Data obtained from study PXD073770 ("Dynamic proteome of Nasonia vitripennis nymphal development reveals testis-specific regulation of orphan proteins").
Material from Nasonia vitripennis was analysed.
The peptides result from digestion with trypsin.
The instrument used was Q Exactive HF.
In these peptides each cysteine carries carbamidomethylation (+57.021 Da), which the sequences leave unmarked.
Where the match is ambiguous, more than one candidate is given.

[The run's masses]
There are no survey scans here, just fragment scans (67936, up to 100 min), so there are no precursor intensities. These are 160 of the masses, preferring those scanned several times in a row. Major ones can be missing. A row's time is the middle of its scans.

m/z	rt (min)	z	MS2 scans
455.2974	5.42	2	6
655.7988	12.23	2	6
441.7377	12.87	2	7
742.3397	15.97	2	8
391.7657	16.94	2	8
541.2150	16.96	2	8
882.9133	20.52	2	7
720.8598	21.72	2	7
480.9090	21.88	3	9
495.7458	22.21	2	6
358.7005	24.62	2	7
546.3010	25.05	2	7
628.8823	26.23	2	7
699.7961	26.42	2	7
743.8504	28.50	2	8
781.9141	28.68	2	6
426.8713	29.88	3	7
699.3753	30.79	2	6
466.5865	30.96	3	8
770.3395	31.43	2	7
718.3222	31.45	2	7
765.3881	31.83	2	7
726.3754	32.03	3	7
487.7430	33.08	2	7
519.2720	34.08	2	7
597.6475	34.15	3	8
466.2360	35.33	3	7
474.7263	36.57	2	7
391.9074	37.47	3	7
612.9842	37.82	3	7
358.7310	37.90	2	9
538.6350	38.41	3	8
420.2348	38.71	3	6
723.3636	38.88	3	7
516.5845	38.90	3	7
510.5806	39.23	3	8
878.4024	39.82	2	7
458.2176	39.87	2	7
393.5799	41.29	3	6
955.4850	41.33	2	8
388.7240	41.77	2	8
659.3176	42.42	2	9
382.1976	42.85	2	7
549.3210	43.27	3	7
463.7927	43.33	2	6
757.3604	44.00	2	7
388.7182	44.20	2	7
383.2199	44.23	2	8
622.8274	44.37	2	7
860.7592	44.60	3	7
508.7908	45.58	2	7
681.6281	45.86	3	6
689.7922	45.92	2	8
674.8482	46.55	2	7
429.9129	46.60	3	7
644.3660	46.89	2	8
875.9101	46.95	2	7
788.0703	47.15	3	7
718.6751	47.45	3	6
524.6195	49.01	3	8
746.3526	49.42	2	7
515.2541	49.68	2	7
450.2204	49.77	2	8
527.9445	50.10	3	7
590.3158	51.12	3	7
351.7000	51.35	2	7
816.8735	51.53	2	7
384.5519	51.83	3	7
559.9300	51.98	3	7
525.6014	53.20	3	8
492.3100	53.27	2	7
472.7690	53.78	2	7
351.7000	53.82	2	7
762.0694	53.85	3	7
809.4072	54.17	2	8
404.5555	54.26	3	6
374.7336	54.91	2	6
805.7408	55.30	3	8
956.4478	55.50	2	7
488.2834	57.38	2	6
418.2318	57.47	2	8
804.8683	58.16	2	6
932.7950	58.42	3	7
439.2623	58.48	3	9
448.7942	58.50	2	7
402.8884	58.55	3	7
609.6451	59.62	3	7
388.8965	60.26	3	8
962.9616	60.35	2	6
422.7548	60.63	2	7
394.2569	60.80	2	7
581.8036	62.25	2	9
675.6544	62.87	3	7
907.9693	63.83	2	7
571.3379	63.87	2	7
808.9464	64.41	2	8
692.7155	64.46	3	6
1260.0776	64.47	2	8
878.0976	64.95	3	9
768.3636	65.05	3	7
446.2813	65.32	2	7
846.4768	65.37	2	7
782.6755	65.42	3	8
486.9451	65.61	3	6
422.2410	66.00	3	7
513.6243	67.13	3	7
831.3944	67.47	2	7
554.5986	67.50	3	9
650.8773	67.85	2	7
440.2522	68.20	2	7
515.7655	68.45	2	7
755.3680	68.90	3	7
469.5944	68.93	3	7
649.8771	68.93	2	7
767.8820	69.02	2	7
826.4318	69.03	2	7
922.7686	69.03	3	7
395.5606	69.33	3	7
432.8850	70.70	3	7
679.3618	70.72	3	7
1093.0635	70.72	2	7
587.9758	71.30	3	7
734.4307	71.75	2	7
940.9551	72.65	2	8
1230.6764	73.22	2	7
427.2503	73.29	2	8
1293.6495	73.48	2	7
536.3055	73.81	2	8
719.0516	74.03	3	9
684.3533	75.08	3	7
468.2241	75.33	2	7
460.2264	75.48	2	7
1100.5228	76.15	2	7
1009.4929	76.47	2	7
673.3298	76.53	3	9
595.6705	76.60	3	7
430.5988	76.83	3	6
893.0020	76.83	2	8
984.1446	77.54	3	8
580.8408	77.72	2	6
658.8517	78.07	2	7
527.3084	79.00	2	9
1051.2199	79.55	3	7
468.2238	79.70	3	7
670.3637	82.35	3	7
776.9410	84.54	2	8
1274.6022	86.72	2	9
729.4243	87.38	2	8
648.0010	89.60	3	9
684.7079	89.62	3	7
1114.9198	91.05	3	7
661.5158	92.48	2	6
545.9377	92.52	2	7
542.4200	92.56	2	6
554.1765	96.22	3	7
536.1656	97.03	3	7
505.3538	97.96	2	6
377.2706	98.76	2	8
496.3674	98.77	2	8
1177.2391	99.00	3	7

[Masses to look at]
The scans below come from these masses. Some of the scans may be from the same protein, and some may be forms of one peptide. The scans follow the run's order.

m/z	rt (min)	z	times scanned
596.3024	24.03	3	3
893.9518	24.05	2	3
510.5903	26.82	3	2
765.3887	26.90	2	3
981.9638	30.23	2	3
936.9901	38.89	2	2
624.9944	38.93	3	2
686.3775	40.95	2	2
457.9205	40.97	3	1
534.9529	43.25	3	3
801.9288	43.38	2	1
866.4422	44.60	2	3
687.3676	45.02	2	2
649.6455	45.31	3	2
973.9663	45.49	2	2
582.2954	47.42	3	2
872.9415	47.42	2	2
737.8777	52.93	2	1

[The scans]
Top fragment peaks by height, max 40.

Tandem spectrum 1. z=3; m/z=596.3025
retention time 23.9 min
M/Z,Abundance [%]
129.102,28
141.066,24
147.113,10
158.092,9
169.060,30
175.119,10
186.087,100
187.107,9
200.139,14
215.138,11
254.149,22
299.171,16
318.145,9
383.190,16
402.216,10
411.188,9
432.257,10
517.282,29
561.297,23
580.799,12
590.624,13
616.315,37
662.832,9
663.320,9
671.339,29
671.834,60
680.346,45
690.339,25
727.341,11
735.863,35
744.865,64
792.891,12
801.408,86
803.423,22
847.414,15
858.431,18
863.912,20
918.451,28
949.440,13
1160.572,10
Best match: ANLEQANKDLEEREK
Estimated probability: 0.99
From: Tropomyosin-1 (100113505, A0A7M7TD49)
Ion assignments: 129.10 y1-H2O+, 147.11 y1+, 158.09 a2+, 169.06 b2-NH3+, 186.09 b2+, 299.17 b3+, 402.22 y6++, 411.19 b4-NH3+, 432.26 y3+, 561.30 y4+, 580.80 y9++, 590.62 prec-NH3+++, 616.32 y10++, 671.34 y11-H2O++, 671.83 y11-NH3++, 680.35 y11++, 690.34 y5+, 735.86 y12-H2O++, 744.87 y12++, 792.89 y13-NH3++, 801.41 y13++, 803.42 y6+, 858.43 y14++, 918.45 y7+

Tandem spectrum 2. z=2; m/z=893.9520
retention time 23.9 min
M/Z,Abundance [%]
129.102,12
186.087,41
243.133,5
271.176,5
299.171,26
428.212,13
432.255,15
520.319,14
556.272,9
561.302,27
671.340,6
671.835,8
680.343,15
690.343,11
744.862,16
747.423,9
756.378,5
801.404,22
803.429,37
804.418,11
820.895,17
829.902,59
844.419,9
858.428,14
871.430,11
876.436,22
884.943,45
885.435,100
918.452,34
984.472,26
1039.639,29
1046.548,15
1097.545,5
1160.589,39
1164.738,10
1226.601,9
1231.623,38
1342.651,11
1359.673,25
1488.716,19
The same neutral mass as scan 1, in a different charge state and at about the same time. The peaks in common include scan 1's y4+, y5+, y6+, y7+, y11++, y12++, y13++ and y14++.
Best match: ANLEQANKDLEEREK
Estimated probability: 0.99
From: Tropomyosin-1 (100113505, A0A7M7TD49)
Ion assignments: 129.10 y1-H2O+, 186.09 b2+, 243.13 internal LE, 271.18 a3+, 299.17 b3+, 428.21 b4+, 432.26 y3+, 556.27 b5+, 561.30 y4+, 671.34 y11-H2O++, 671.84 y11-NH3++, 680.34 y11++, 690.34 y5+, 744.86 y12++, 756.38 b13++, 801.40 y13++, 803.43 y6+, 820.90 b14++, 858.43 y14++, 884.94 prec-H2O++, 885.44 prec-NH3++, 918.45 y7+, 984.47 b9+, 1046.55 y8+, 1097.55 b10+, 1160.59 y9+, 1226.60 b11+, 1231.62 y10+, 1342.65 y11-NH3+, 1359.67 y11+, 1488.72 y12+

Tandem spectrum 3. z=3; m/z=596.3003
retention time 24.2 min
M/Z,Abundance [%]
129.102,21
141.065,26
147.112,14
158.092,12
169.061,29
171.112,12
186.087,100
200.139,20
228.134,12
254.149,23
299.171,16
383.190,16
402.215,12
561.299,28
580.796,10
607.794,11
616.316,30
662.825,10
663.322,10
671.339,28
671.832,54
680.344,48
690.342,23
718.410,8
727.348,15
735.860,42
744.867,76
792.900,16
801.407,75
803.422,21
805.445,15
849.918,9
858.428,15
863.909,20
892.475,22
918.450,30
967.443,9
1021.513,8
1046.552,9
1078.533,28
Same precursor as scan 1 and at about the same time. Recurring here: that scan's y6++, y7+, y9++, y10++, y11++, y12++, y13++ and y14++.
Best match: ANLEQANKDLEEREK
Estimated probability: 0.99
From: Tropomyosin-1 (100113505, A0A7M7TD49)
Ion assignments: 129.10 y1-H2O+, 147.11 y1+, 158.09 a2+, 169.06 b2-NH3+, 186.09 b2+, 200.14 internal NL-CO, 228.13 internal NL, 299.17 b3+, 402.22 y6++, 561.30 y4+, 580.80 y9++, 616.32 y10++, 671.34 y11-H2O++, 671.83 y11-NH3++, 680.34 y11++, 690.34 y5+, 735.86 y12-H2O++, 744.87 y12++, 792.90 y13-NH3++, 801.41 y13++, 803.42 y6+, 849.92 y14-NH3++, 858.43 y14++, 918.45 y7+, 967.44 b9-NH3+, 1046.55 y8+

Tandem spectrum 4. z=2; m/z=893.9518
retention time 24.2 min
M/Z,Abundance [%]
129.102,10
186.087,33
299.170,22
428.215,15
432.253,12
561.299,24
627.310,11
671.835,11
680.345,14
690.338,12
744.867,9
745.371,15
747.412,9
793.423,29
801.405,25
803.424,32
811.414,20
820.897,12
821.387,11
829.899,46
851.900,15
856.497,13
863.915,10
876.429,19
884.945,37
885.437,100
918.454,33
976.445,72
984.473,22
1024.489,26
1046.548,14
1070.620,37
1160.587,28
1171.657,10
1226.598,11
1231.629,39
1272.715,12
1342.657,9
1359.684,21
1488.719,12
The same precursor as scan 2 and at about the same time. Recurring here: that scan's y8+, y9+, y10+, y11+, y11++, y12+, y12++ and y13++.
Best match: ANLEQANKDLEEREK
Estimated probability: 0.99
From: Tropomyosin-1 (100113505, A0A7M7TD49)
Ion assignments: 129.10 y1-H2O+, 186.09 b2+, 299.17 b3+, 428.22 b4+, 432.25 y3+, 561.30 y4+, 627.31 b6+, 671.84 y11-NH3++, 680.35 y11++, 690.34 y5+, 744.87 y12++, 745.37 y12++ isotope, 801.41 y13++, 803.42 y6+, 820.90 b14++, 884.95 prec-H2O++, 885.44 prec-NH3++, 918.45 y7+, 984.47 b9+, 1046.55 y8+, 1160.59 y9+, 1226.60 b11+, 1231.63 y10+, 1342.66 y11-NH3+, 1359.68 y11+, 1488.72 y12+

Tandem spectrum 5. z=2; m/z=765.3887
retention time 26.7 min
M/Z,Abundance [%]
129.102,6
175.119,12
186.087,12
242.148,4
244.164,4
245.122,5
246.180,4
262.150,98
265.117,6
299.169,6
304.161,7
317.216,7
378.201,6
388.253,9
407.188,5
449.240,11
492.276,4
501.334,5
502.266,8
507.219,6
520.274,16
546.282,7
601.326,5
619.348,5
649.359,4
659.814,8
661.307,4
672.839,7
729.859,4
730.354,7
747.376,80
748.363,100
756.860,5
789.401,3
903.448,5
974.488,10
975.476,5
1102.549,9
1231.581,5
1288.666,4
Relative to scan 3, the neutral mass is about 257.12 Da lighter. The peaks in common include scan 3's b2+ and b3+. Shifted by that mass, divided by the ion's charge: that scan's y13++ to 672.84 (y11++ here), y14++ to 729.86 (y12++ here).
Best match: ANLEQANKDLEER
Estimated probability: 0.90
From: Tropomyosin-1 (100113505, A0A7M7TD49)
Ion assignments: 175.12 y1+, 186.09 b2+, 299.17 b3+, 304.16 y2+, 546.28 y4+, 661.31 y5+, 672.84 y11++, 729.86 y12++, 756.86 prec-NH3++, 789.40 y6+, 903.45 y7+, 974.49 y8+, 1102.55 y9+, 1231.58 y10+

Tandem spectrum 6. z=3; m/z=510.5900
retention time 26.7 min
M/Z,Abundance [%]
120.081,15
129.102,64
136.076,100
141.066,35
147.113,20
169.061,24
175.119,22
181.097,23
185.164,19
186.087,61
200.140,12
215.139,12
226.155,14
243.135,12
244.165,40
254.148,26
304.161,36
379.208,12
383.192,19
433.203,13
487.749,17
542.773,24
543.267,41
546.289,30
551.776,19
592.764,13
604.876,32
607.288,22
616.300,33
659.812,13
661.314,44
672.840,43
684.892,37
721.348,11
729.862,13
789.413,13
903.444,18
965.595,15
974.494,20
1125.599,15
The same neutral mass as scan 5, at another charge and at about the same time. Shared peaks include that scan's y2+, y4+, y5+, y6+, y7+, y8+, y11++ and y12++.
Best match: ANLEQANKDLEER
Estimated probability: 0.99
From: Tropomyosin-1 (100113505, A0A7M7TD49)
Ion assignments: 169.06 b2-NH3+, 175.12 y1+, 186.09 b2+, 215.14 internal LE-CO, 243.14 internal LE, 304.16 y2+, 433.20 y3+, 487.75 y8++, 542.77 y9-H2O++, 543.27 y9-NH3++, 546.29 y4+, 551.78 y9++, 607.29 y10-H2O++, 616.30 y10++, 661.31 y5+, 672.84 y11++, 721.35 y12-NH3++, 729.86 y12++, 789.41 y6+, 903.44 y7+, 974.49 y8+

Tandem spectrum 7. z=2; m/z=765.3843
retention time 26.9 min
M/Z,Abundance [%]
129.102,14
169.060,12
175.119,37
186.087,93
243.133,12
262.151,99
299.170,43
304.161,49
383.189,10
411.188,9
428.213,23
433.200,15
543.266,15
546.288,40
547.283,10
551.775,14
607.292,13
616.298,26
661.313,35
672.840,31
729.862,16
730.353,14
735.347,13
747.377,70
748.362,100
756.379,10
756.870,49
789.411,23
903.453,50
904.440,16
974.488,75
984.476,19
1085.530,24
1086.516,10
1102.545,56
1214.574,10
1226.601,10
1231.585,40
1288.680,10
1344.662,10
Same neutral mass as scan 6, at another charge and at about the same time. Shared peaks include scan 6's y5+, y6+, y7+, y8+, y9++, y10++, y11++ and y12++.
Best match: ANLEQANKDLEER
Estimated probability: 0.99
From: Tropomyosin-1 (100113505, A0A7M7TD49)
Ion assignments: 169.06 b2-NH3+, 175.12 y1+, 186.09 b2+, 243.13 internal LE, 299.17 b3+, 304.16 y2+, 411.19 b4-NH3+, 428.21 b4+, 433.20 y3+, 543.27 y9-NH3++, 546.29 y4+, 551.78 y9++, 607.29 y10-H2O++, 616.30 y10++, 661.31 y5+, 672.84 y11++, 729.86 y12++, 756.38 prec-H2O++, 756.87 prec-NH3++, 789.41 y6+, 903.45 y7+, 974.49 y8+, 984.48 b9+, 1085.53 y9-NH3+, 1102.55 y9+, 1226.60 b11+, 1231.59 y10+, 1344.66 y11+

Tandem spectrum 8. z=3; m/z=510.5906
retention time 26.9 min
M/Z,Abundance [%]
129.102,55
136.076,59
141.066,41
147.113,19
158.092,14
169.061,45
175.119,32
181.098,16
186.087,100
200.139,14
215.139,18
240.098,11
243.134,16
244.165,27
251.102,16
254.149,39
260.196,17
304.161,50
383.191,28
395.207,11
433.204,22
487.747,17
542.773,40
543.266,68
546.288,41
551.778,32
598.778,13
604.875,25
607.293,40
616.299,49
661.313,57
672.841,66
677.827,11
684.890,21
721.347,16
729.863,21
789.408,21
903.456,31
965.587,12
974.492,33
Same precursor as scan 6 and at about the same time. The peaks in common include scan 6's y6+, y7+, y8+, y8++, y9++, y10++, y11++ and y12++.
Best match: ANLEQANKDLEER
Estimated probability: 0.99
From: Tropomyosin-1 (100113505, A0A7M7TD49)
Ion assignments: 158.09 a2+, 169.06 b2-NH3+, 175.12 y1+, 186.09 b2+, 215.14 internal LE-CO, 243.13 internal LE, 304.16 y2+, 395.21 y6++, 433.20 y3+, 487.75 y8++, 542.77 y9-H2O++, 543.27 y9-NH3++, 546.29 y4+, 551.78 y9++, 607.29 y10-H2O++, 616.30 y10++, 661.31 y5+, 672.84 y11++, 721.35 y12-NH3++, 729.86 y12++, 789.41 y6+, 903.46 y7+, 974.49 y8+

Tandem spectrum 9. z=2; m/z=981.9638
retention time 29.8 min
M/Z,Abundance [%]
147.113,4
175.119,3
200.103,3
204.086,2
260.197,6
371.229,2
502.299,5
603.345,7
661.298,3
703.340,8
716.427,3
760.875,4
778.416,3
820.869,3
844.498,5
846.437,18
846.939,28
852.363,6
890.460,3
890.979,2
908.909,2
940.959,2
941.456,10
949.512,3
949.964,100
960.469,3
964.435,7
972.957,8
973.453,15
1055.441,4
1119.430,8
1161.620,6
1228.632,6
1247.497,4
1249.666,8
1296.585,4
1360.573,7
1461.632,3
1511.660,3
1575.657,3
Best match: AQQDEERM[Oxidation]DQLTNQLK
Estimated probability: 0.99
From: Tropomyosin-1 (100113505, A0A7M7TD49)
Ion assignments: 147.11 y1+, 200.10 b2+, 260.20 y2+, 371.23 y3-NH3+, 502.30 y4+, 603.35 y5+, 716.43 y6+, 760.88 y12++, 844.50 y7+, 852.36 b14++, 908.91 b15++, 949.96 prec-CH4SO++, 972.96 prec-H2O++, 973.45 prec-NH3++, 1055.44 b9-CH4SO+, 1119.43 b9+, 1247.50 b10+, 1296.59 b11-CH4SO+, 1360.57 b11+, 1461.63 b12+, 1575.66 b13+

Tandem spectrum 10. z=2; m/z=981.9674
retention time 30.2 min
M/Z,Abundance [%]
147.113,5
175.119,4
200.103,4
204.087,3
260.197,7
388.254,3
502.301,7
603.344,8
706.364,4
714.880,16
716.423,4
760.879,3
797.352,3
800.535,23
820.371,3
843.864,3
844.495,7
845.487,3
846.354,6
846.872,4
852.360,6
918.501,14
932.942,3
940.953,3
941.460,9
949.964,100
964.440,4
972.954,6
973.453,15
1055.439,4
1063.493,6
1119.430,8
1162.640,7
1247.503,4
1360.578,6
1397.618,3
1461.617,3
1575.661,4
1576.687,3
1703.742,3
Same precursor as scan 9 and at about the same time. Recurring here: that scan's b14++, y1+, y2+, y4+, y5+, y6+, y7+ and y12++.
Best match: AQQDEERM[Oxidation]DQLTNQLK
Estimated probability: 0.99
From: Tropomyosin-1 (100113505, A0A7M7TD49)
Ion assignments: 147.11 y1+, 200.10 b2+, 260.20 y2+, 388.25 y3+, 502.30 y4+, 603.34 y5+, 716.42 y6+, 760.88 y12++, 843.86 b14-NH3++, 844.50 y7+, 852.36 b14++, 949.96 prec-CH4SO++, 972.95 prec-H2O++, 973.45 prec-NH3++, 1055.44 b9-CH4SO+, 1119.43 b9+, 1247.50 b10+, 1360.58 b11+, 1461.62 b12+, 1575.66 b13+, 1703.74 b14+

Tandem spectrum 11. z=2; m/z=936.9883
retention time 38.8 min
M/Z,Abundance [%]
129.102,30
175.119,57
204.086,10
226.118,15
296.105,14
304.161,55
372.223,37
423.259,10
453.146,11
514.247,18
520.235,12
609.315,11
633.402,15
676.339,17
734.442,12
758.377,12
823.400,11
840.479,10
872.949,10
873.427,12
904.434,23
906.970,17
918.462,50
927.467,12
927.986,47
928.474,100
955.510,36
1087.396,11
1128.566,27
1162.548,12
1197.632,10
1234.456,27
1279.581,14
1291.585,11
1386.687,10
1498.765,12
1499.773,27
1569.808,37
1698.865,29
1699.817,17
Best match: KVQIIEEDLERSEER
Estimated probability: 0.99
From: Tropomyosin-1 (100113505, A0A7M7TD49)
Ion assignments: 175.12 y1+, 304.16 y2+, 520.24 y4+, 676.34 y5+, 823.40 y13++, 840.48 b7+, 872.95 y14++, 918.46 y7+, 927.99 prec-H2O++, 928.47 prec-NH3++, 955.51 b8+, 1162.55 y9+, 1197.63 b10+, 1291.59 y10+, 1569.81 b13+, 1698.87 b14+

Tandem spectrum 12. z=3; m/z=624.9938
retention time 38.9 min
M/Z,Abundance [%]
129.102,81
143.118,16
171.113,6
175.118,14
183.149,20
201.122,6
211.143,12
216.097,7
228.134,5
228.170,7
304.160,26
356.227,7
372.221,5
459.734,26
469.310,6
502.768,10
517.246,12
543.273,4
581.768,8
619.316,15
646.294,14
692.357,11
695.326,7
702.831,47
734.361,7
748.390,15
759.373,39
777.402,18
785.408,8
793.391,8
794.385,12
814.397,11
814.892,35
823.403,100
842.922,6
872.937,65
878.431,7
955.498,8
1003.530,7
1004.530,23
Same neutral mass as scan 11, at another charge and at about the same time. The peaks in common include scan 11's b8+, y1+, y2+, y13++ and y14++.
Best match: KVQIIEEDLERSEER
Estimated probability: 0.99
From: Tropomyosin-1 (100113505, A0A7M7TD49)
Ion assignments: 175.12 y1+, 211.14 b2-NH3+, 228.13 internal VQ, 228.17 b2+, 304.16 y2+, 356.23 b3+, 459.73 y7++, 469.31 b4+, 517.25 y8++, 581.77 y9++, 619.32 prec-NH3+++, 646.29 y10++, 702.83 y11++, 759.37 y12++, 785.41 b13++, 814.40 y13-H2O++, 814.89 y13-NH3++, 823.40 y13++, 872.94 y14++, 955.50 b8+

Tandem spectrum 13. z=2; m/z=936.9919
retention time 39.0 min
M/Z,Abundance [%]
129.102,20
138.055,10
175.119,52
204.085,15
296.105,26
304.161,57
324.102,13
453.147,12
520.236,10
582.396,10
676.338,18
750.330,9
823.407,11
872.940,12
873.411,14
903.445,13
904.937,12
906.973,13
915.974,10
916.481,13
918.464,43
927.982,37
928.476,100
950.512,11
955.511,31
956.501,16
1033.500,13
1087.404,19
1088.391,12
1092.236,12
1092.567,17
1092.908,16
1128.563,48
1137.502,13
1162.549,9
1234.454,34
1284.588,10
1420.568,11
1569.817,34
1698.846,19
The same precursor as scan 11 and at about the same time. The peaks in common include scan 11's b14+, y1+, y2+, y4+, y5+, y7+, y13++ and y14++.
Best match: KVQIIEEDLERSEER
Estimated probability: 0.90
From: Tropomyosin-1 (100113505, A0A7M7TD49)
Ion assignments: 175.12 y1+, 304.16 y2+, 520.24 y4+, 582.40 b5+, 676.34 y5+, 823.41 y13++, 872.94 y14++, 918.46 y7+, 927.98 prec-H2O++, 928.48 prec-NH3++, 955.51 b8+, 1033.50 y8+, 1569.82 b13+, 1698.85 b14+

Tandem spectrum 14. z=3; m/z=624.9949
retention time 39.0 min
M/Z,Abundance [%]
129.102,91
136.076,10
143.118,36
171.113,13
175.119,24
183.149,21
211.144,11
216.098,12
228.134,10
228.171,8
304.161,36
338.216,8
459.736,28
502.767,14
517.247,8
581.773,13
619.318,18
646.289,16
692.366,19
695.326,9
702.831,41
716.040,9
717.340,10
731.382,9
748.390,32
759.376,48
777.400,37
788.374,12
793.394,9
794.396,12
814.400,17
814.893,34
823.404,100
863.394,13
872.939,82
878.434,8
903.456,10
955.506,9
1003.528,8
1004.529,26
The same neutral mass as scan 11, at another charge and at about the same time. Recurring here: scan 11's b8+, y1+, y2+, y13++ and y14++.
Best match: KVQIIEEDLERSEER
Estimated probability: 0.99
From: Tropomyosin-1 (100113505, A0A7M7TD49)
Ion assignments: 175.12 y1+, 211.14 b2-NH3+, 228.13 internal VQ, 228.17 b2+, 304.16 y2+, 338.22 b3-H2O+, 459.74 y7++, 517.25 y8++, 581.77 y9++, 619.32 prec-NH3+++, 646.29 y10++, 702.83 y11++, 759.38 y12++, 814.40 y13-H2O++, 814.89 y13-NH3++, 823.40 y13++, 872.94 y14++, 955.51 b8+

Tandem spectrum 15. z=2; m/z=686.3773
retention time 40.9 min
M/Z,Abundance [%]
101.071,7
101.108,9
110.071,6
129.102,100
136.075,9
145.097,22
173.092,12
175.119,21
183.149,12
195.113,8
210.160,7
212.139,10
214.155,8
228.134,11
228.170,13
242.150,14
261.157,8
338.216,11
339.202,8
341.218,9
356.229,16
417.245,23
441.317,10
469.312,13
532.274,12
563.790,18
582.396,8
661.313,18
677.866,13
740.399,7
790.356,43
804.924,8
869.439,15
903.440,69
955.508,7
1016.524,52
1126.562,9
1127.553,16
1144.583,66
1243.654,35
Relative to scan 12, the neutral mass is about 501.22 Da lighter. Shared peaks include that scan's b2+, b3+, b4+, b8+ and y1+.
Best match: KVQIIEEDLER
Estimated probability: 0.99
From: Tropomyosin-1 (100113505, A0A7M7TD49)
Ion assignments: 101.07 imm(Q), 101.11 a1+, 175.12 y1+, 210.16 b2-H2O+, 214.16 internal QI-CO, 228.13 internal VQ, 228.17 b2+, 242.15 internal QI, 338.22 b3-H2O+, 339.20 b3-NH3+, 341.22 internal VQI, 356.23 b3+, 417.25 y3+, 441.32 a4+, 469.31 b4+, 532.27 y4+, 563.79 y9-H2O++, 582.40 b5+, 661.31 y5+, 677.87 prec-NH3++, 790.36 y6+, 903.44 y7+, 955.51 b8+, 1016.52 y8+, 1126.56 y9-H2O+, 1127.55 y9-NH3+, 1144.58 y9+, 1243.65 y10+

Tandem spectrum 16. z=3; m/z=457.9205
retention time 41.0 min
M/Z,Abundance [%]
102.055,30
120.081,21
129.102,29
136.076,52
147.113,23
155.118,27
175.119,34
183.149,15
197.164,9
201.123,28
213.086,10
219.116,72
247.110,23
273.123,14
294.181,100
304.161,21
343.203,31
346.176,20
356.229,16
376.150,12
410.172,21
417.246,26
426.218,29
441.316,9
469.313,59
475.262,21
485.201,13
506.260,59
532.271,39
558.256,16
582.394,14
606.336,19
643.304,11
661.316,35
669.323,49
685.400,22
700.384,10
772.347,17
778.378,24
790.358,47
Same neutral mass as scan 15, in a different charge state and at about the same time. The peaks in common include scan 15's b3+, b4+, b5+, y1+, y3+, y4+, y5+ and y6+.
Best match: KVQIIEEDLER
Estimated probability: 0.99
From: Tropomyosin-1 (100113505, A0A7M7TD49)
Ion assignments: 102.06 imm(E), 175.12 y1+, 304.16 y2+, 356.23 b3+, 417.25 y3+, 441.32 a4+, 469.31 b4+, 532.27 y4+, 582.39 b5+, 643.30 y5-H2O+, 661.32 y5+, 772.35 y6-H2O+, 790.36 y6+

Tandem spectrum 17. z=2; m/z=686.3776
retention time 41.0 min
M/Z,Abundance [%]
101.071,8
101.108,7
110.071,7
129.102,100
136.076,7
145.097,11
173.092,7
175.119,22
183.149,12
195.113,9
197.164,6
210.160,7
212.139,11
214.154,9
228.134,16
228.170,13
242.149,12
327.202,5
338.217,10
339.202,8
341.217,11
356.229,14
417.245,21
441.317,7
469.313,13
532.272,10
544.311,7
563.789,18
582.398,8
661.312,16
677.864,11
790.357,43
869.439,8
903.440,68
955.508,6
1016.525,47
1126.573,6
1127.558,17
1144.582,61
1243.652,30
The same precursor as scan 15 and at about the same time. Recurring here: that scan's y3+, y4+, y5+, y6+, y7+, y8+, y9+ and y10+.
Best match: KVQIIEEDLER
Estimated probability: 0.99
From: Tropomyosin-1 (100113505, A0A7M7TD49)
Ion assignments: 101.07 imm(Q), 101.11 a1+, 175.12 y1+, 210.16 b2-H2O+, 214.15 internal QI-CO, 228.13 internal VQ, 228.17 b2+, 242.15 internal QI, 338.22 b3-H2O+, 339.20 b3-NH3+, 341.22 internal VQI, 356.23 b3+, 417.25 y3+, 441.32 a4+, 469.31 b4+, 532.27 y4+, 563.79 y9-H2O++, 582.40 b5+, 661.31 y5+, 677.86 prec-NH3++, 790.36 y6+, 903.44 y7+, 955.51 b8+, 1016.53 y8+, 1126.57 y9-H2O+, 1127.56 y9-NH3+, 1144.58 y9+, 1243.65 y10+

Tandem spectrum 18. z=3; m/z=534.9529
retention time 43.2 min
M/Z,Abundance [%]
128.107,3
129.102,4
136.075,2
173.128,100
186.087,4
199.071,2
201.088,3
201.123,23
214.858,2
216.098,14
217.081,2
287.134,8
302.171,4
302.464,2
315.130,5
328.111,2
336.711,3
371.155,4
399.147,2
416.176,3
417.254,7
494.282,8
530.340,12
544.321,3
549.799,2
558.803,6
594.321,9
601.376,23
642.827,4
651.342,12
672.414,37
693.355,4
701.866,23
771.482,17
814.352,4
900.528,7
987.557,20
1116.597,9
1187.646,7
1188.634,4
Best match: SLTNAESEVAALNRK
Estimated probability: 0.99
From: Tropomyosin-1 (100113505, A0A7M7TD49)
Ion assignments: 129.10 y1-H2O+, 173.13 a2+, 186.09 internal NA, 199.07 internal ES-H2O, 201.09 internal AE, 201.12 b2+, 216.10 internal TN, 217.08 internal ES, 287.13 internal TNA, 302.17 b3+, 315.13 internal NAE, 336.71 y6++, 416.18 internal TNAE, 417.25 y3+, 494.28 y9++, 530.34 y4+, 549.80 y10-H2O++, 558.80 y10++, 594.32 y11++, 601.38 y5+, 642.83 y12-NH3++, 651.34 y12++, 672.41 y6+, 693.36 y13-NH3++, 701.87 y13++, 771.48 y7+, 814.35 b8-H2O+, 900.53 y8+, 987.56 y9+, 1116.60 y10+, 1187.65 y11+

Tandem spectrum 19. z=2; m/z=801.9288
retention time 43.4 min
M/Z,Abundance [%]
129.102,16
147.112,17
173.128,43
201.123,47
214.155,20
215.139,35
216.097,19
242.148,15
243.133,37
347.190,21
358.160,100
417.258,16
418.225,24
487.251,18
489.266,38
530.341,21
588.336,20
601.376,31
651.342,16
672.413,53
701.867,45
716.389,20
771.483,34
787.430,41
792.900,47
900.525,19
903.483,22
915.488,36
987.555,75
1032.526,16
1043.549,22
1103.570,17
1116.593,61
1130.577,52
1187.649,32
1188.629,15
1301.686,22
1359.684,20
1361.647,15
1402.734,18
Same neutral mass as scan 18, at another charge and at about the same time. Recurring here: that scan's y6+, y7+, y8+, y9+, y10+, y11+, y12++ and y13++.
Best match: SLTNAESEVAALNRK
Estimated probability: 0.99
From: Tropomyosin-1 (100113505, A0A7M7TD49)
Ion assignments: 129.10 y1-H2O+, 147.11 y1+, 173.13 a2+, 201.12 b2+, 215.14 internal LT, 216.10 internal TN, 242.15 internal VAA, 417.26 y3+, 487.25 b5+, 530.34 y4+, 601.38 y5+, 651.34 y12++, 672.41 y6+, 701.87 y13++, 771.48 y7+, 900.53 y8+, 987.56 y9+, 1116.59 y10+, 1187.65 y11+, 1301.69 y12+, 1402.73 y13+
Probable second peptide in the scan: IEDLSQQAQVAAAEK, 2+, precursor 800.91. Ions: 243.13 b2+, 347.19 y3+, 358.16 b3+, 489.27 y5+, 588.34 y6+, 716.39 y7+, 787.43 y8+, 915.49 y9+, 1043.55 y10+, 1130.58 y11+

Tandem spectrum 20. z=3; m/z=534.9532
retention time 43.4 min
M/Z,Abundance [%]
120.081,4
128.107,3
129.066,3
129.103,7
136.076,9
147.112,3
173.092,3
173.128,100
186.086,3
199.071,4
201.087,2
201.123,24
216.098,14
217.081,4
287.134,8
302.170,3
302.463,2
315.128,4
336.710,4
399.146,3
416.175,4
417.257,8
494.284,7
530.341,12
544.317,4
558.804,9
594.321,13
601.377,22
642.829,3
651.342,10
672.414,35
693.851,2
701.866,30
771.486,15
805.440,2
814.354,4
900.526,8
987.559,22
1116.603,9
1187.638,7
Same precursor as scan 18 and at about the same time. The peaks in common include scan 18's y9+, y9++, y10+, y10++, y11+, y11++, y12++ and y13++.
Best match: SLTNAESEVAALNRK
Estimated probability: 0.99
From: Tropomyosin-1 (100113505, A0A7M7TD49)
Ion assignments: 129.10 y1-H2O+, 147.11 y1+, 173.09 internal AE-CO, 173.13 a2+, 186.09 internal NA, 199.07 internal ES-H2O, 201.09 internal AE, 201.12 b2+, 216.10 internal TN, 217.08 internal ES, 287.13 internal TNA, 302.17 b3+, 315.13 internal NAE, 336.71 y6++, 416.18 internal TNAE, 417.26 y3+, 494.28 y9++, 530.34 y4+, 558.80 y10++, 594.32 y11++, 601.38 y5+, 642.83 y12-NH3++, 651.34 y12++, 672.41 y6+, 701.87 y13++, 771.49 y7+, 814.35 b8-H2O+, 900.53 y8+, 987.56 y9+, 1116.60 y10+, 1187.64 y11+

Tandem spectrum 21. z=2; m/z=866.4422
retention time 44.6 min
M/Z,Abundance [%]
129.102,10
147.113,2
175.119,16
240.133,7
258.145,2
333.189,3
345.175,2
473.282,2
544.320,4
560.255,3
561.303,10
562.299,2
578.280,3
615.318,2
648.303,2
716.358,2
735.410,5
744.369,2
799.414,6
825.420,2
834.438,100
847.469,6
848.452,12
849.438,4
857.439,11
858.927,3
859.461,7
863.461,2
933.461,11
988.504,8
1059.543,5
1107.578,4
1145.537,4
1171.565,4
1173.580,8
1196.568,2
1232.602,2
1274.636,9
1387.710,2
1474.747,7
Best match: EKSLTNAESEVAALNR
Estimated probability: 0.90
From: Tropomyosin-1 (100113505, A0A7M7TD49)
Ion assignments: 175.12 y1+, 240.13 b2-H2O+, 258.15 b2+, 345.18 b3+, 473.28 y4+, 544.32 y5+, 857.44 prec-H2O++, 859.46 y8+, 988.50 y9+, 1059.54 y10+, 1173.58 y11+, 1274.64 y12+, 1387.71 y13+, 1474.75 y14+

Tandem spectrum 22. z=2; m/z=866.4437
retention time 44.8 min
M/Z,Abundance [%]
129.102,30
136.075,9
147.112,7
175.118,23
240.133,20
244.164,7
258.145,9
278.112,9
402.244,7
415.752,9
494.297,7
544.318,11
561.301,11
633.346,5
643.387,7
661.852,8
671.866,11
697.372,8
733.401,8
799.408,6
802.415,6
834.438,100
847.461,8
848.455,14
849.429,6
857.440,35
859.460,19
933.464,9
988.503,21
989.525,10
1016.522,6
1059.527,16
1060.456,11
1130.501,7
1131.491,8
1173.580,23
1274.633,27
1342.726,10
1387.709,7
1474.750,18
Same precursor as scan 21 and at about the same time. The peaks in common include that scan's y1+, y5+, y8+, y9+, y11+, y12+, y13+ and y14+.
Best match: EKSLTNAESEVAALNR
Estimated probability: 0.99
From: Tropomyosin-1 (100113505, A0A7M7TD49)
Ion assignments: 175.12 y1+, 240.13 b2-H2O+, 258.15 b2+, 402.24 y3+, 544.32 y5+, 643.39 y6+, 857.44 prec-H2O++, 859.46 y8+, 988.50 y9+, 1173.58 y11+, 1274.63 y12+, 1387.71 y13+, 1474.75 y14+

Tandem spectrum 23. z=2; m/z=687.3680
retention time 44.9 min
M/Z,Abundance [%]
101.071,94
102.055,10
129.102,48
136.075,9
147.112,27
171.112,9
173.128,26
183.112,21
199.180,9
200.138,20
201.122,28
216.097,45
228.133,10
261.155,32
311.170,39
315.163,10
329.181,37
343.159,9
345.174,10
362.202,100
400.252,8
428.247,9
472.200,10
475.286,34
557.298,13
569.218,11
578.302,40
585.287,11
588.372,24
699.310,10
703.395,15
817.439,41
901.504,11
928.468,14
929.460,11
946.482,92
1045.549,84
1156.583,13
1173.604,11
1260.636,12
Best match: LSQVENDLITNK
Estimated probability: 0.99
From: Tropomyosin-1 (100113505, A0A7M7TD49)
Ion assignments: 101.07 imm(Q), 102.06 imm(E), 129.10 y1-H2O+, 147.11 y1+, 173.13 a2+, 183.11 b2-H2O+, 200.14 internal QV-CO, 201.12 b2+, 216.10 internal SQ, 228.13 internal QV, 261.16 y2+, 311.17 b3-H2O+, 315.16 internal SQV, 329.18 b3+, 343.16 internal VEN, 345.17 y3-NH3+, 362.20 y3+, 400.25 a4+, 428.25 b4+, 472.20 internal ENDL, 475.29 y4+, 578.30 y10-H2O++, 588.37 y5+, 703.40 y6+, 817.44 y7+, 928.47 y8-H2O+, 929.46 y8-NH3+, 946.48 y8+, 1045.55 y9+, 1156.58 y10-NH3+, 1173.60 y10+, 1260.64 y11+

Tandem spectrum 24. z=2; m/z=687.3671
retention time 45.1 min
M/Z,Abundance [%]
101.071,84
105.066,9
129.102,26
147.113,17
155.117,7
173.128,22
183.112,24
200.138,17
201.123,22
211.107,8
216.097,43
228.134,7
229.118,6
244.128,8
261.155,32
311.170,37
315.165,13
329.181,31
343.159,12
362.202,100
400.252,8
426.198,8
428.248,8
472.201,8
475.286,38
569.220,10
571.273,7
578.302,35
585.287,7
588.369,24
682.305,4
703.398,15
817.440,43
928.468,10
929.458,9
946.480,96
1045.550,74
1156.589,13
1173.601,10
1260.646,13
The same precursor as scan 23 and at about the same time. Shared peaks include scan 23's y4+, y5+, y6+, y7+, y8+, y9+, y10+ and y11+.
Best match: LSQVENDLITNK
Estimated probability: 0.99
From: Tropomyosin-1 (100113505, A0A7M7TD49)
Ion assignments: 101.07 imm(Q), 129.10 y1-H2O+, 147.11 y1+, 173.13 a2+, 183.11 b2-H2O+, 200.14 internal QV-CO, 201.12 b2+, 211.11 internal VE-H2O, 216.10 internal SQ, 228.13 internal QV, 229.12 internal VE, 244.13 y2-NH3+, 261.16 y2+, 311.17 b3-H2O+, 315.17 internal SQV, 329.18 b3+, 343.16 internal VEN, 362.20 y3+, 400.25 a4+, 428.25 b4+, 472.20 internal ENDL, 475.29 y4+, 578.30 y10-H2O++, 588.37 y5+, 703.40 y6+, 817.44 y7+, 928.47 y8-H2O+, 929.46 y8-NH3+, 946.48 y8+, 1045.55 y9+, 1156.59 y10-NH3+, 1173.60 y10+, 1260.65 y11+

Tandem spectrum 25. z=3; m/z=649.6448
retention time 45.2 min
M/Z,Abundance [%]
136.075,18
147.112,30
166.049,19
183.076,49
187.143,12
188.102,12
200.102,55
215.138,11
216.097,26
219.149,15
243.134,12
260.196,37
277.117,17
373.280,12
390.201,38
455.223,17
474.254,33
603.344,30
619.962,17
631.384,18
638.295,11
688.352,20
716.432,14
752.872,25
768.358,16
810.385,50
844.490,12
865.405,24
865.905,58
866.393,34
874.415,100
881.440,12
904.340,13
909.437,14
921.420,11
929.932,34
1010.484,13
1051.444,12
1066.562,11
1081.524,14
Compared with scan 9, the neutral mass is about 16.00 Da lighter. Shared peaks include scan 9's b2+, y1+, y2+, y5+, y6+ and y7+. Moved by the same mass, divided by the ion's charge: scan 9's y12++ to 752.87.
Best match: AQQDEERMDQLTNQLK
Estimated probability: 0.99
From: Tropomyosin-1 (100113505, A0A7M7TD49)
Ion assignments: 147.11 y1+, 183.08 b2-NH3+, 187.14 internal LT-CO, 188.10 internal TN-CO, 200.10 b2+, 215.14 internal LT, 216.10 internal TN, 260.20 y2+, 603.34 y5+, 688.35 y11++, 716.43 y6+, 752.87 y12++, 810.39 y13++, 844.49 y7+, 865.41 y14-H2O++, 865.91 y14-NH3++, 874.42 y14++, 929.93 y15-NH3++

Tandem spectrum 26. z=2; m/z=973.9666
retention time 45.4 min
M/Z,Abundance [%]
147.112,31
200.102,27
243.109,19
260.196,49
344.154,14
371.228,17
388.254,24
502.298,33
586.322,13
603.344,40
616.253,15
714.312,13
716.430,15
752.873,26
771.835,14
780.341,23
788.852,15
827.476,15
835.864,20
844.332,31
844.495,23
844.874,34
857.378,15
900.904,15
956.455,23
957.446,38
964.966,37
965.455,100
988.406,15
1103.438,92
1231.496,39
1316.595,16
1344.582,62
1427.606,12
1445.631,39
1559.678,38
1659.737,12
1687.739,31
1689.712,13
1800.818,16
Same neutral mass as scan 25, at another charge and at about the same time. Shared peaks include scan 25's b2+, y1+, y2+, y5+, y6+, y7+ and y12++.
Best match: AQQDEERMDQLTNQLK
Estimated probability: 0.99
From: Tropomyosin-1 (100113505, A0A7M7TD49)
Ion assignments: 147.11 y1+, 200.10 b2+, 243.11 internal NQ, 260.20 y2+, 344.15 internal TNQ, 371.23 y3-NH3+, 388.25 y3+, 502.30 y4+, 586.32 y5-NH3+, 603.34 y5+, 616.25 b10++, 714.31 b12-H2O++, 716.43 y6+, 752.87 y12++, 771.84 b13-NH3++, 780.34 b13++, 835.86 b14-NH3++, 844.50 y7+, 857.38 b7+, 900.90 b15++, 964.97 prec-H2O++, 965.46 prec-NH3++, 988.41 b8+, 1103.44 b9+, 1231.50 b10+, 1316.60 a11+, 1344.58 b11+, 1427.61 b12-H2O+, 1445.63 b12+, 1559.68 b13+, 1659.74 a14+, 1687.74 b14+, 1800.82 b15+

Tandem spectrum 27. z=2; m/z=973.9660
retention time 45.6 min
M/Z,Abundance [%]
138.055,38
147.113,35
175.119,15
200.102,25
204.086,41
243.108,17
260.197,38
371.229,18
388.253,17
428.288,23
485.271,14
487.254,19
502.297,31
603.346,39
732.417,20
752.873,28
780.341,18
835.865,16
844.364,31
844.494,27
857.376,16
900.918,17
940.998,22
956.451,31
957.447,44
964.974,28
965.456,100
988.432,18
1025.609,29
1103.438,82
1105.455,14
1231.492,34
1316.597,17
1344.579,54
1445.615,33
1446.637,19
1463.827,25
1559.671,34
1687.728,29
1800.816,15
The same precursor as scan 26 and at about the same time. Recurring here: scan 26's b15++, y1+, y2+, y3+, y4+, y5+, y7+ and y12++.
Best match: AQQDEERMDQLTNQLK
Estimated probability: 0.99
From: Tropomyosin-1 (100113505, A0A7M7TD49)
Ion assignments: 147.11 y1+, 200.10 b2+, 243.11 internal NQ, 260.20 y2+, 371.23 y3-NH3+, 388.25 y3+, 485.27 y4-NH3+, 502.30 y4+, 603.35 y5+, 752.87 y12++, 780.34 b13++, 835.87 b14-NH3++, 844.36 b14++, 844.49 y7+, 857.38 b7+, 900.92 b15++, 965.46 prec-NH3++, 1103.44 b9+, 1231.49 b10+, 1344.58 b11+, 1445.62 b12+, 1559.67 b13+, 1687.73 b14+, 1800.82 b15+

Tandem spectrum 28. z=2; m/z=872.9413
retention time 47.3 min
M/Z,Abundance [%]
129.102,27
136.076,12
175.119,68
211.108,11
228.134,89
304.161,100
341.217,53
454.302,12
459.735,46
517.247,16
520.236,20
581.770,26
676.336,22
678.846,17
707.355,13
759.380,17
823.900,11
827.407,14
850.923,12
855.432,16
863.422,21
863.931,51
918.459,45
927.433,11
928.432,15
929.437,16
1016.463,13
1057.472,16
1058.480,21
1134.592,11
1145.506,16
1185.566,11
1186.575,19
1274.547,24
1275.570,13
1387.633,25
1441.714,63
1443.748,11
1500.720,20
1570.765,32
Against scan 12, this peptide measures about 128.09 Da lighter. Shared peaks include scan 12's y1+, y2+, y7++, y8++, y9++ and y12++. Shifted by that mass: scan 12's b3+ to 228.13 (b2+ here), b4+ to 341.22 (b3+ here), b8+ to 827.41 (b7+ here).
Best match: VQIIEEDLERSEER
Estimated probability: 0.99
From: Tropomyosin-1 (100113505, A0A7M7TD49)
Ion assignments: 175.12 y1+, 211.11 b2-NH3+, 228.13 b2+, 304.16 y2+, 341.22 b3+, 454.30 b4+, 459.74 y7++, 517.25 y8++, 520.24 y4+, 581.77 y9++, 676.34 y5+, 759.38 y12++, 827.41 b7+, 863.93 prec-H2O++, 918.46 y7+, 1016.46 y8-NH3+, 1145.51 y9-NH3+, 1274.55 y10-NH3+, 1387.63 y11-NH3+, 1441.71 b12+, 1500.72 y12-NH3+, 1570.77 b13+

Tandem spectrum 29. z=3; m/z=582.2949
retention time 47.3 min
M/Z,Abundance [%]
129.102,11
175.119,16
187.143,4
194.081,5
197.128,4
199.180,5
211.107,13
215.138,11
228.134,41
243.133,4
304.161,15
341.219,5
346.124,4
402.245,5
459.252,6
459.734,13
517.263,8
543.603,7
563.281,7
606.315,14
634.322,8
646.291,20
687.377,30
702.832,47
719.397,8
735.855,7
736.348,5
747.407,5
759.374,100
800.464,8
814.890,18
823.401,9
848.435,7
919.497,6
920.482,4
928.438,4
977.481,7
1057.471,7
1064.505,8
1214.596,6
Same neutral mass as scan 28, in a different charge state and at about the same time. The peaks in common include that scan's b2+, b3+, y1+, y2+, y7++ and y12++.
Best match: VQIIEEDLERSEER
Estimated probability: 0.99
From: Tropomyosin-1 (100113505, A0A7M7TD49)
Ion assignments: 175.12 y1+, 211.11 b2-NH3+, 215.14 internal IE-CO, 228.13 b2+, 243.13 internal IE, 304.16 y2+, 341.22 b3+, 346.12 internal SEE, 459.73 y7++, 646.29 y10++, 702.83 y11++, 759.37 y12++, 814.89 y13-NH3++, 823.40 y13++

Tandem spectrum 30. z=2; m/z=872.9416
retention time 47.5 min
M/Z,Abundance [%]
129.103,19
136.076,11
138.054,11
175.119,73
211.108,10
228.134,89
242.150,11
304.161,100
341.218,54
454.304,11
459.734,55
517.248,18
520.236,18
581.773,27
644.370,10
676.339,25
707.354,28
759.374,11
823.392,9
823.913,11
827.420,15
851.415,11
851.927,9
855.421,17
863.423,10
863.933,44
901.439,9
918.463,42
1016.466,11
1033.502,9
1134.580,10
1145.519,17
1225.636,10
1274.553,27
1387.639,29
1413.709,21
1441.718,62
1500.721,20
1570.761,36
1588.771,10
The same precursor as scan 28 and at about the same time. Shared peaks include scan 28's y2+, y4+, y5+, y7+, y7++, y8++, y9++ and y12++.
Best match: VQIIEEDLERSEER
Estimated probability: 0.99
From: Tropomyosin-1 (100113505, A0A7M7TD49)
Ion assignments: 175.12 y1+, 211.11 b2-NH3+, 228.13 b2+, 242.15 internal QI, 304.16 y2+, 341.22 b3+, 454.30 b4+, 459.73 y7++, 517.25 y8++, 520.24 y4+, 581.77 y9++, 676.34 y5+, 759.37 y12++, 827.42 b7+, 863.93 prec-H2O++, 901.44 y7-NH3+, 918.46 y7+, 1016.47 y8-NH3+, 1033.50 y8+, 1145.52 y9-NH3+, 1225.64 b10+, 1274.55 y10-NH3+, 1387.64 y11-NH3+, 1441.72 b12+, 1500.72 y12-NH3+, 1570.76 b13+

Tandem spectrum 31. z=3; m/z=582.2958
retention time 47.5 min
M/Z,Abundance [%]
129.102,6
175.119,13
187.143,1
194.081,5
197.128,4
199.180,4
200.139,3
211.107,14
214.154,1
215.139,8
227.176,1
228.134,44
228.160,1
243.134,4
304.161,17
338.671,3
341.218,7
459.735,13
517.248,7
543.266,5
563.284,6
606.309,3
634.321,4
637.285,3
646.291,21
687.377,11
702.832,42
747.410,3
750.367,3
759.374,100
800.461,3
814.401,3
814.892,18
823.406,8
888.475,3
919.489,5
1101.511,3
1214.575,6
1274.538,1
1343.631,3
The same neutral mass as scan 28, at another charge and at about the same time. Recurring here: scan 28's b2+, b3+, y1+, y2+, y7++, y8++ and y12++.
Best match: VQIIEEDLERSEER
Estimated probability: 0.99
From: Tropomyosin-1 (100113505, A0A7M7TD49)
Ion assignments: 175.12 y1+, 199.18 internal II-CO, 200.14 a2+, 211.11 b2-NH3+, 215.14 internal IE-CO, 227.18 internal II, 228.13 b2+, 243.13 internal IE, 304.16 y2+, 338.67 y5++, 341.22 b3+, 459.74 y7++, 517.25 y8++, 637.29 y10-H2O++, 646.29 y10++, 702.83 y11++, 750.37 y12-H2O++, 759.37 y12++, 814.40 y13-H2O++, 814.89 y13-NH3++, 823.41 y13++, 1274.54 y10-NH3+

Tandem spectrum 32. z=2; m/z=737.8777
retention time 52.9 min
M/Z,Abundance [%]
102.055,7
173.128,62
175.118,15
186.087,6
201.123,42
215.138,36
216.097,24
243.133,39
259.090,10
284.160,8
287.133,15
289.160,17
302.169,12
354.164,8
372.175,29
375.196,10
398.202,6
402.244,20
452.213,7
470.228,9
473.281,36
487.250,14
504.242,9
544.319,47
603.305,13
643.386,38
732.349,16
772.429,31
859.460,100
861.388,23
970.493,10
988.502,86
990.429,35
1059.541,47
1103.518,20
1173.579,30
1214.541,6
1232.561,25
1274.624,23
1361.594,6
Relative to scan 18, this peptide measures about 128.10 Da lighter. The peaks in common include that scan's b2+ and b3+. Moved by the same mass: scan 18's y3+ to 289.16 (y2+ here), y4+ to 402.24 (y3+ here), y5+ to 473.28 (y4+ here), y6+ to 544.32 (y5+ here), y7+ to 643.39 (y6+ here).
Best match: SLTNAESEVAALNR
Estimated probability: 0.99
From: Tropomyosin-1 (100113505, A0A7M7TD49)
Ion assignments: 102.06 imm(E), 173.13 a2+, 175.12 y1+, 186.09 internal NA, 201.12 b2+, 215.14 internal LT, 216.10 internal TN, 284.16 b3-H2O+, 287.13 internal TNA, 289.16 y2+, 302.17 b3+, 398.20 b4-H2O+, 402.24 y3+, 473.28 y4+, 487.25 b5+, 544.32 y5+, 643.39 y6+, 772.43 y7+, 859.46 y8+, 970.49 y9-H2O+, 988.50 y9+, 1059.54 y10+, 1173.58 y11+, 1274.62 y12+
Probable second peptide in the scan: IEELEEEVEAER, 2+, precursor 737.85. Ions: 243.13 b2+, 372.18 b3+, 375.20 y3+, 504.24 y4+, 603.31 y5+, 732.35 y6+, 861.39 y7+, 990.43 y8+, 1103.52 y9+, 1232.56 y10+, 1361.59 y11+

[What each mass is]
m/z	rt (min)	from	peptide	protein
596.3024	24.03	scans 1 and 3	ANLEQANKDLEEREK	Tropomyosin-1 (A0A7M7TD49)
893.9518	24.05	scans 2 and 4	ANLEQANKDLEEREK	Tropomyosin-1 (A0A7M7TD49)
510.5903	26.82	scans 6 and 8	ANLEQANKDLEER	Tropomyosin-1 (A0A7M7TD49)
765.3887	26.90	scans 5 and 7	ANLEQANKDLEER	Tropomyosin-1 (A0A7M7TD49)
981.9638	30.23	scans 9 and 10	AQQDEERM[Oxidation]DQLTNQLK	Tropomyosin-1 (A0A7M7TD49)
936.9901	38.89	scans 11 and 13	KVQIIEEDLERSEER	Tropomyosin-1 (A0A7M7TD49)
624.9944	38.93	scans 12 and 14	KVQIIEEDLERSEER	Tropomyosin-1 (A0A7M7TD49)
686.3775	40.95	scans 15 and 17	KVQIIEEDLER	Tropomyosin-1 (A0A7M7TD49)
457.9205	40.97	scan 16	KVQIIEEDLER	Tropomyosin-1 (A0A7M7TD49)
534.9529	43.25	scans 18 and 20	SLTNAESEVAALNRK	Tropomyosin-1 (A0A7M7TD49)
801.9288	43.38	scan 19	SLTNAESEVAALNRK	Tropomyosin-1 (A0A7M7TD49)
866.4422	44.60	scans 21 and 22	EKSLTNAESEVAALNR	Tropomyosin-1 (A0A7M7TD49)
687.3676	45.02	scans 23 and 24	LSQVENDLITNK	Tropomyosin-1 (A0A7M7TD49)
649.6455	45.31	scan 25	AQQDEERMDQLTNQLK	Tropomyosin-1 (A0A7M7TD49)
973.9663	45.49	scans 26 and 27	AQQDEERMDQLTNQLK	Tropomyosin-1 (A0A7M7TD49)
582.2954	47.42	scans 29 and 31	VQIIEEDLERSEER	Tropomyosin-1 (A0A7M7TD49)
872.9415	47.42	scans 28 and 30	VQIIEEDLERSEER	Tropomyosin-1 (A0A7M7TD49)
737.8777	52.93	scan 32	SLTNAESEVAALNR	Tropomyosin-1 (A0A7M7TD49)

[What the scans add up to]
- Scans 1, 2, 3, 4, 5, 6, 7, 8, 9, 10, 11, 12, 13, 14, 15, 16, 17, 18, 19, 20, 21, 22, 23, 24, 25, 26, 27, 28, 29, 30, 31 and 32: 10 peptides of Tropomyosin-1 (100113505, A0A7M7TD49). These scans cover residues 50-105 and 134-149 of its 284 residues.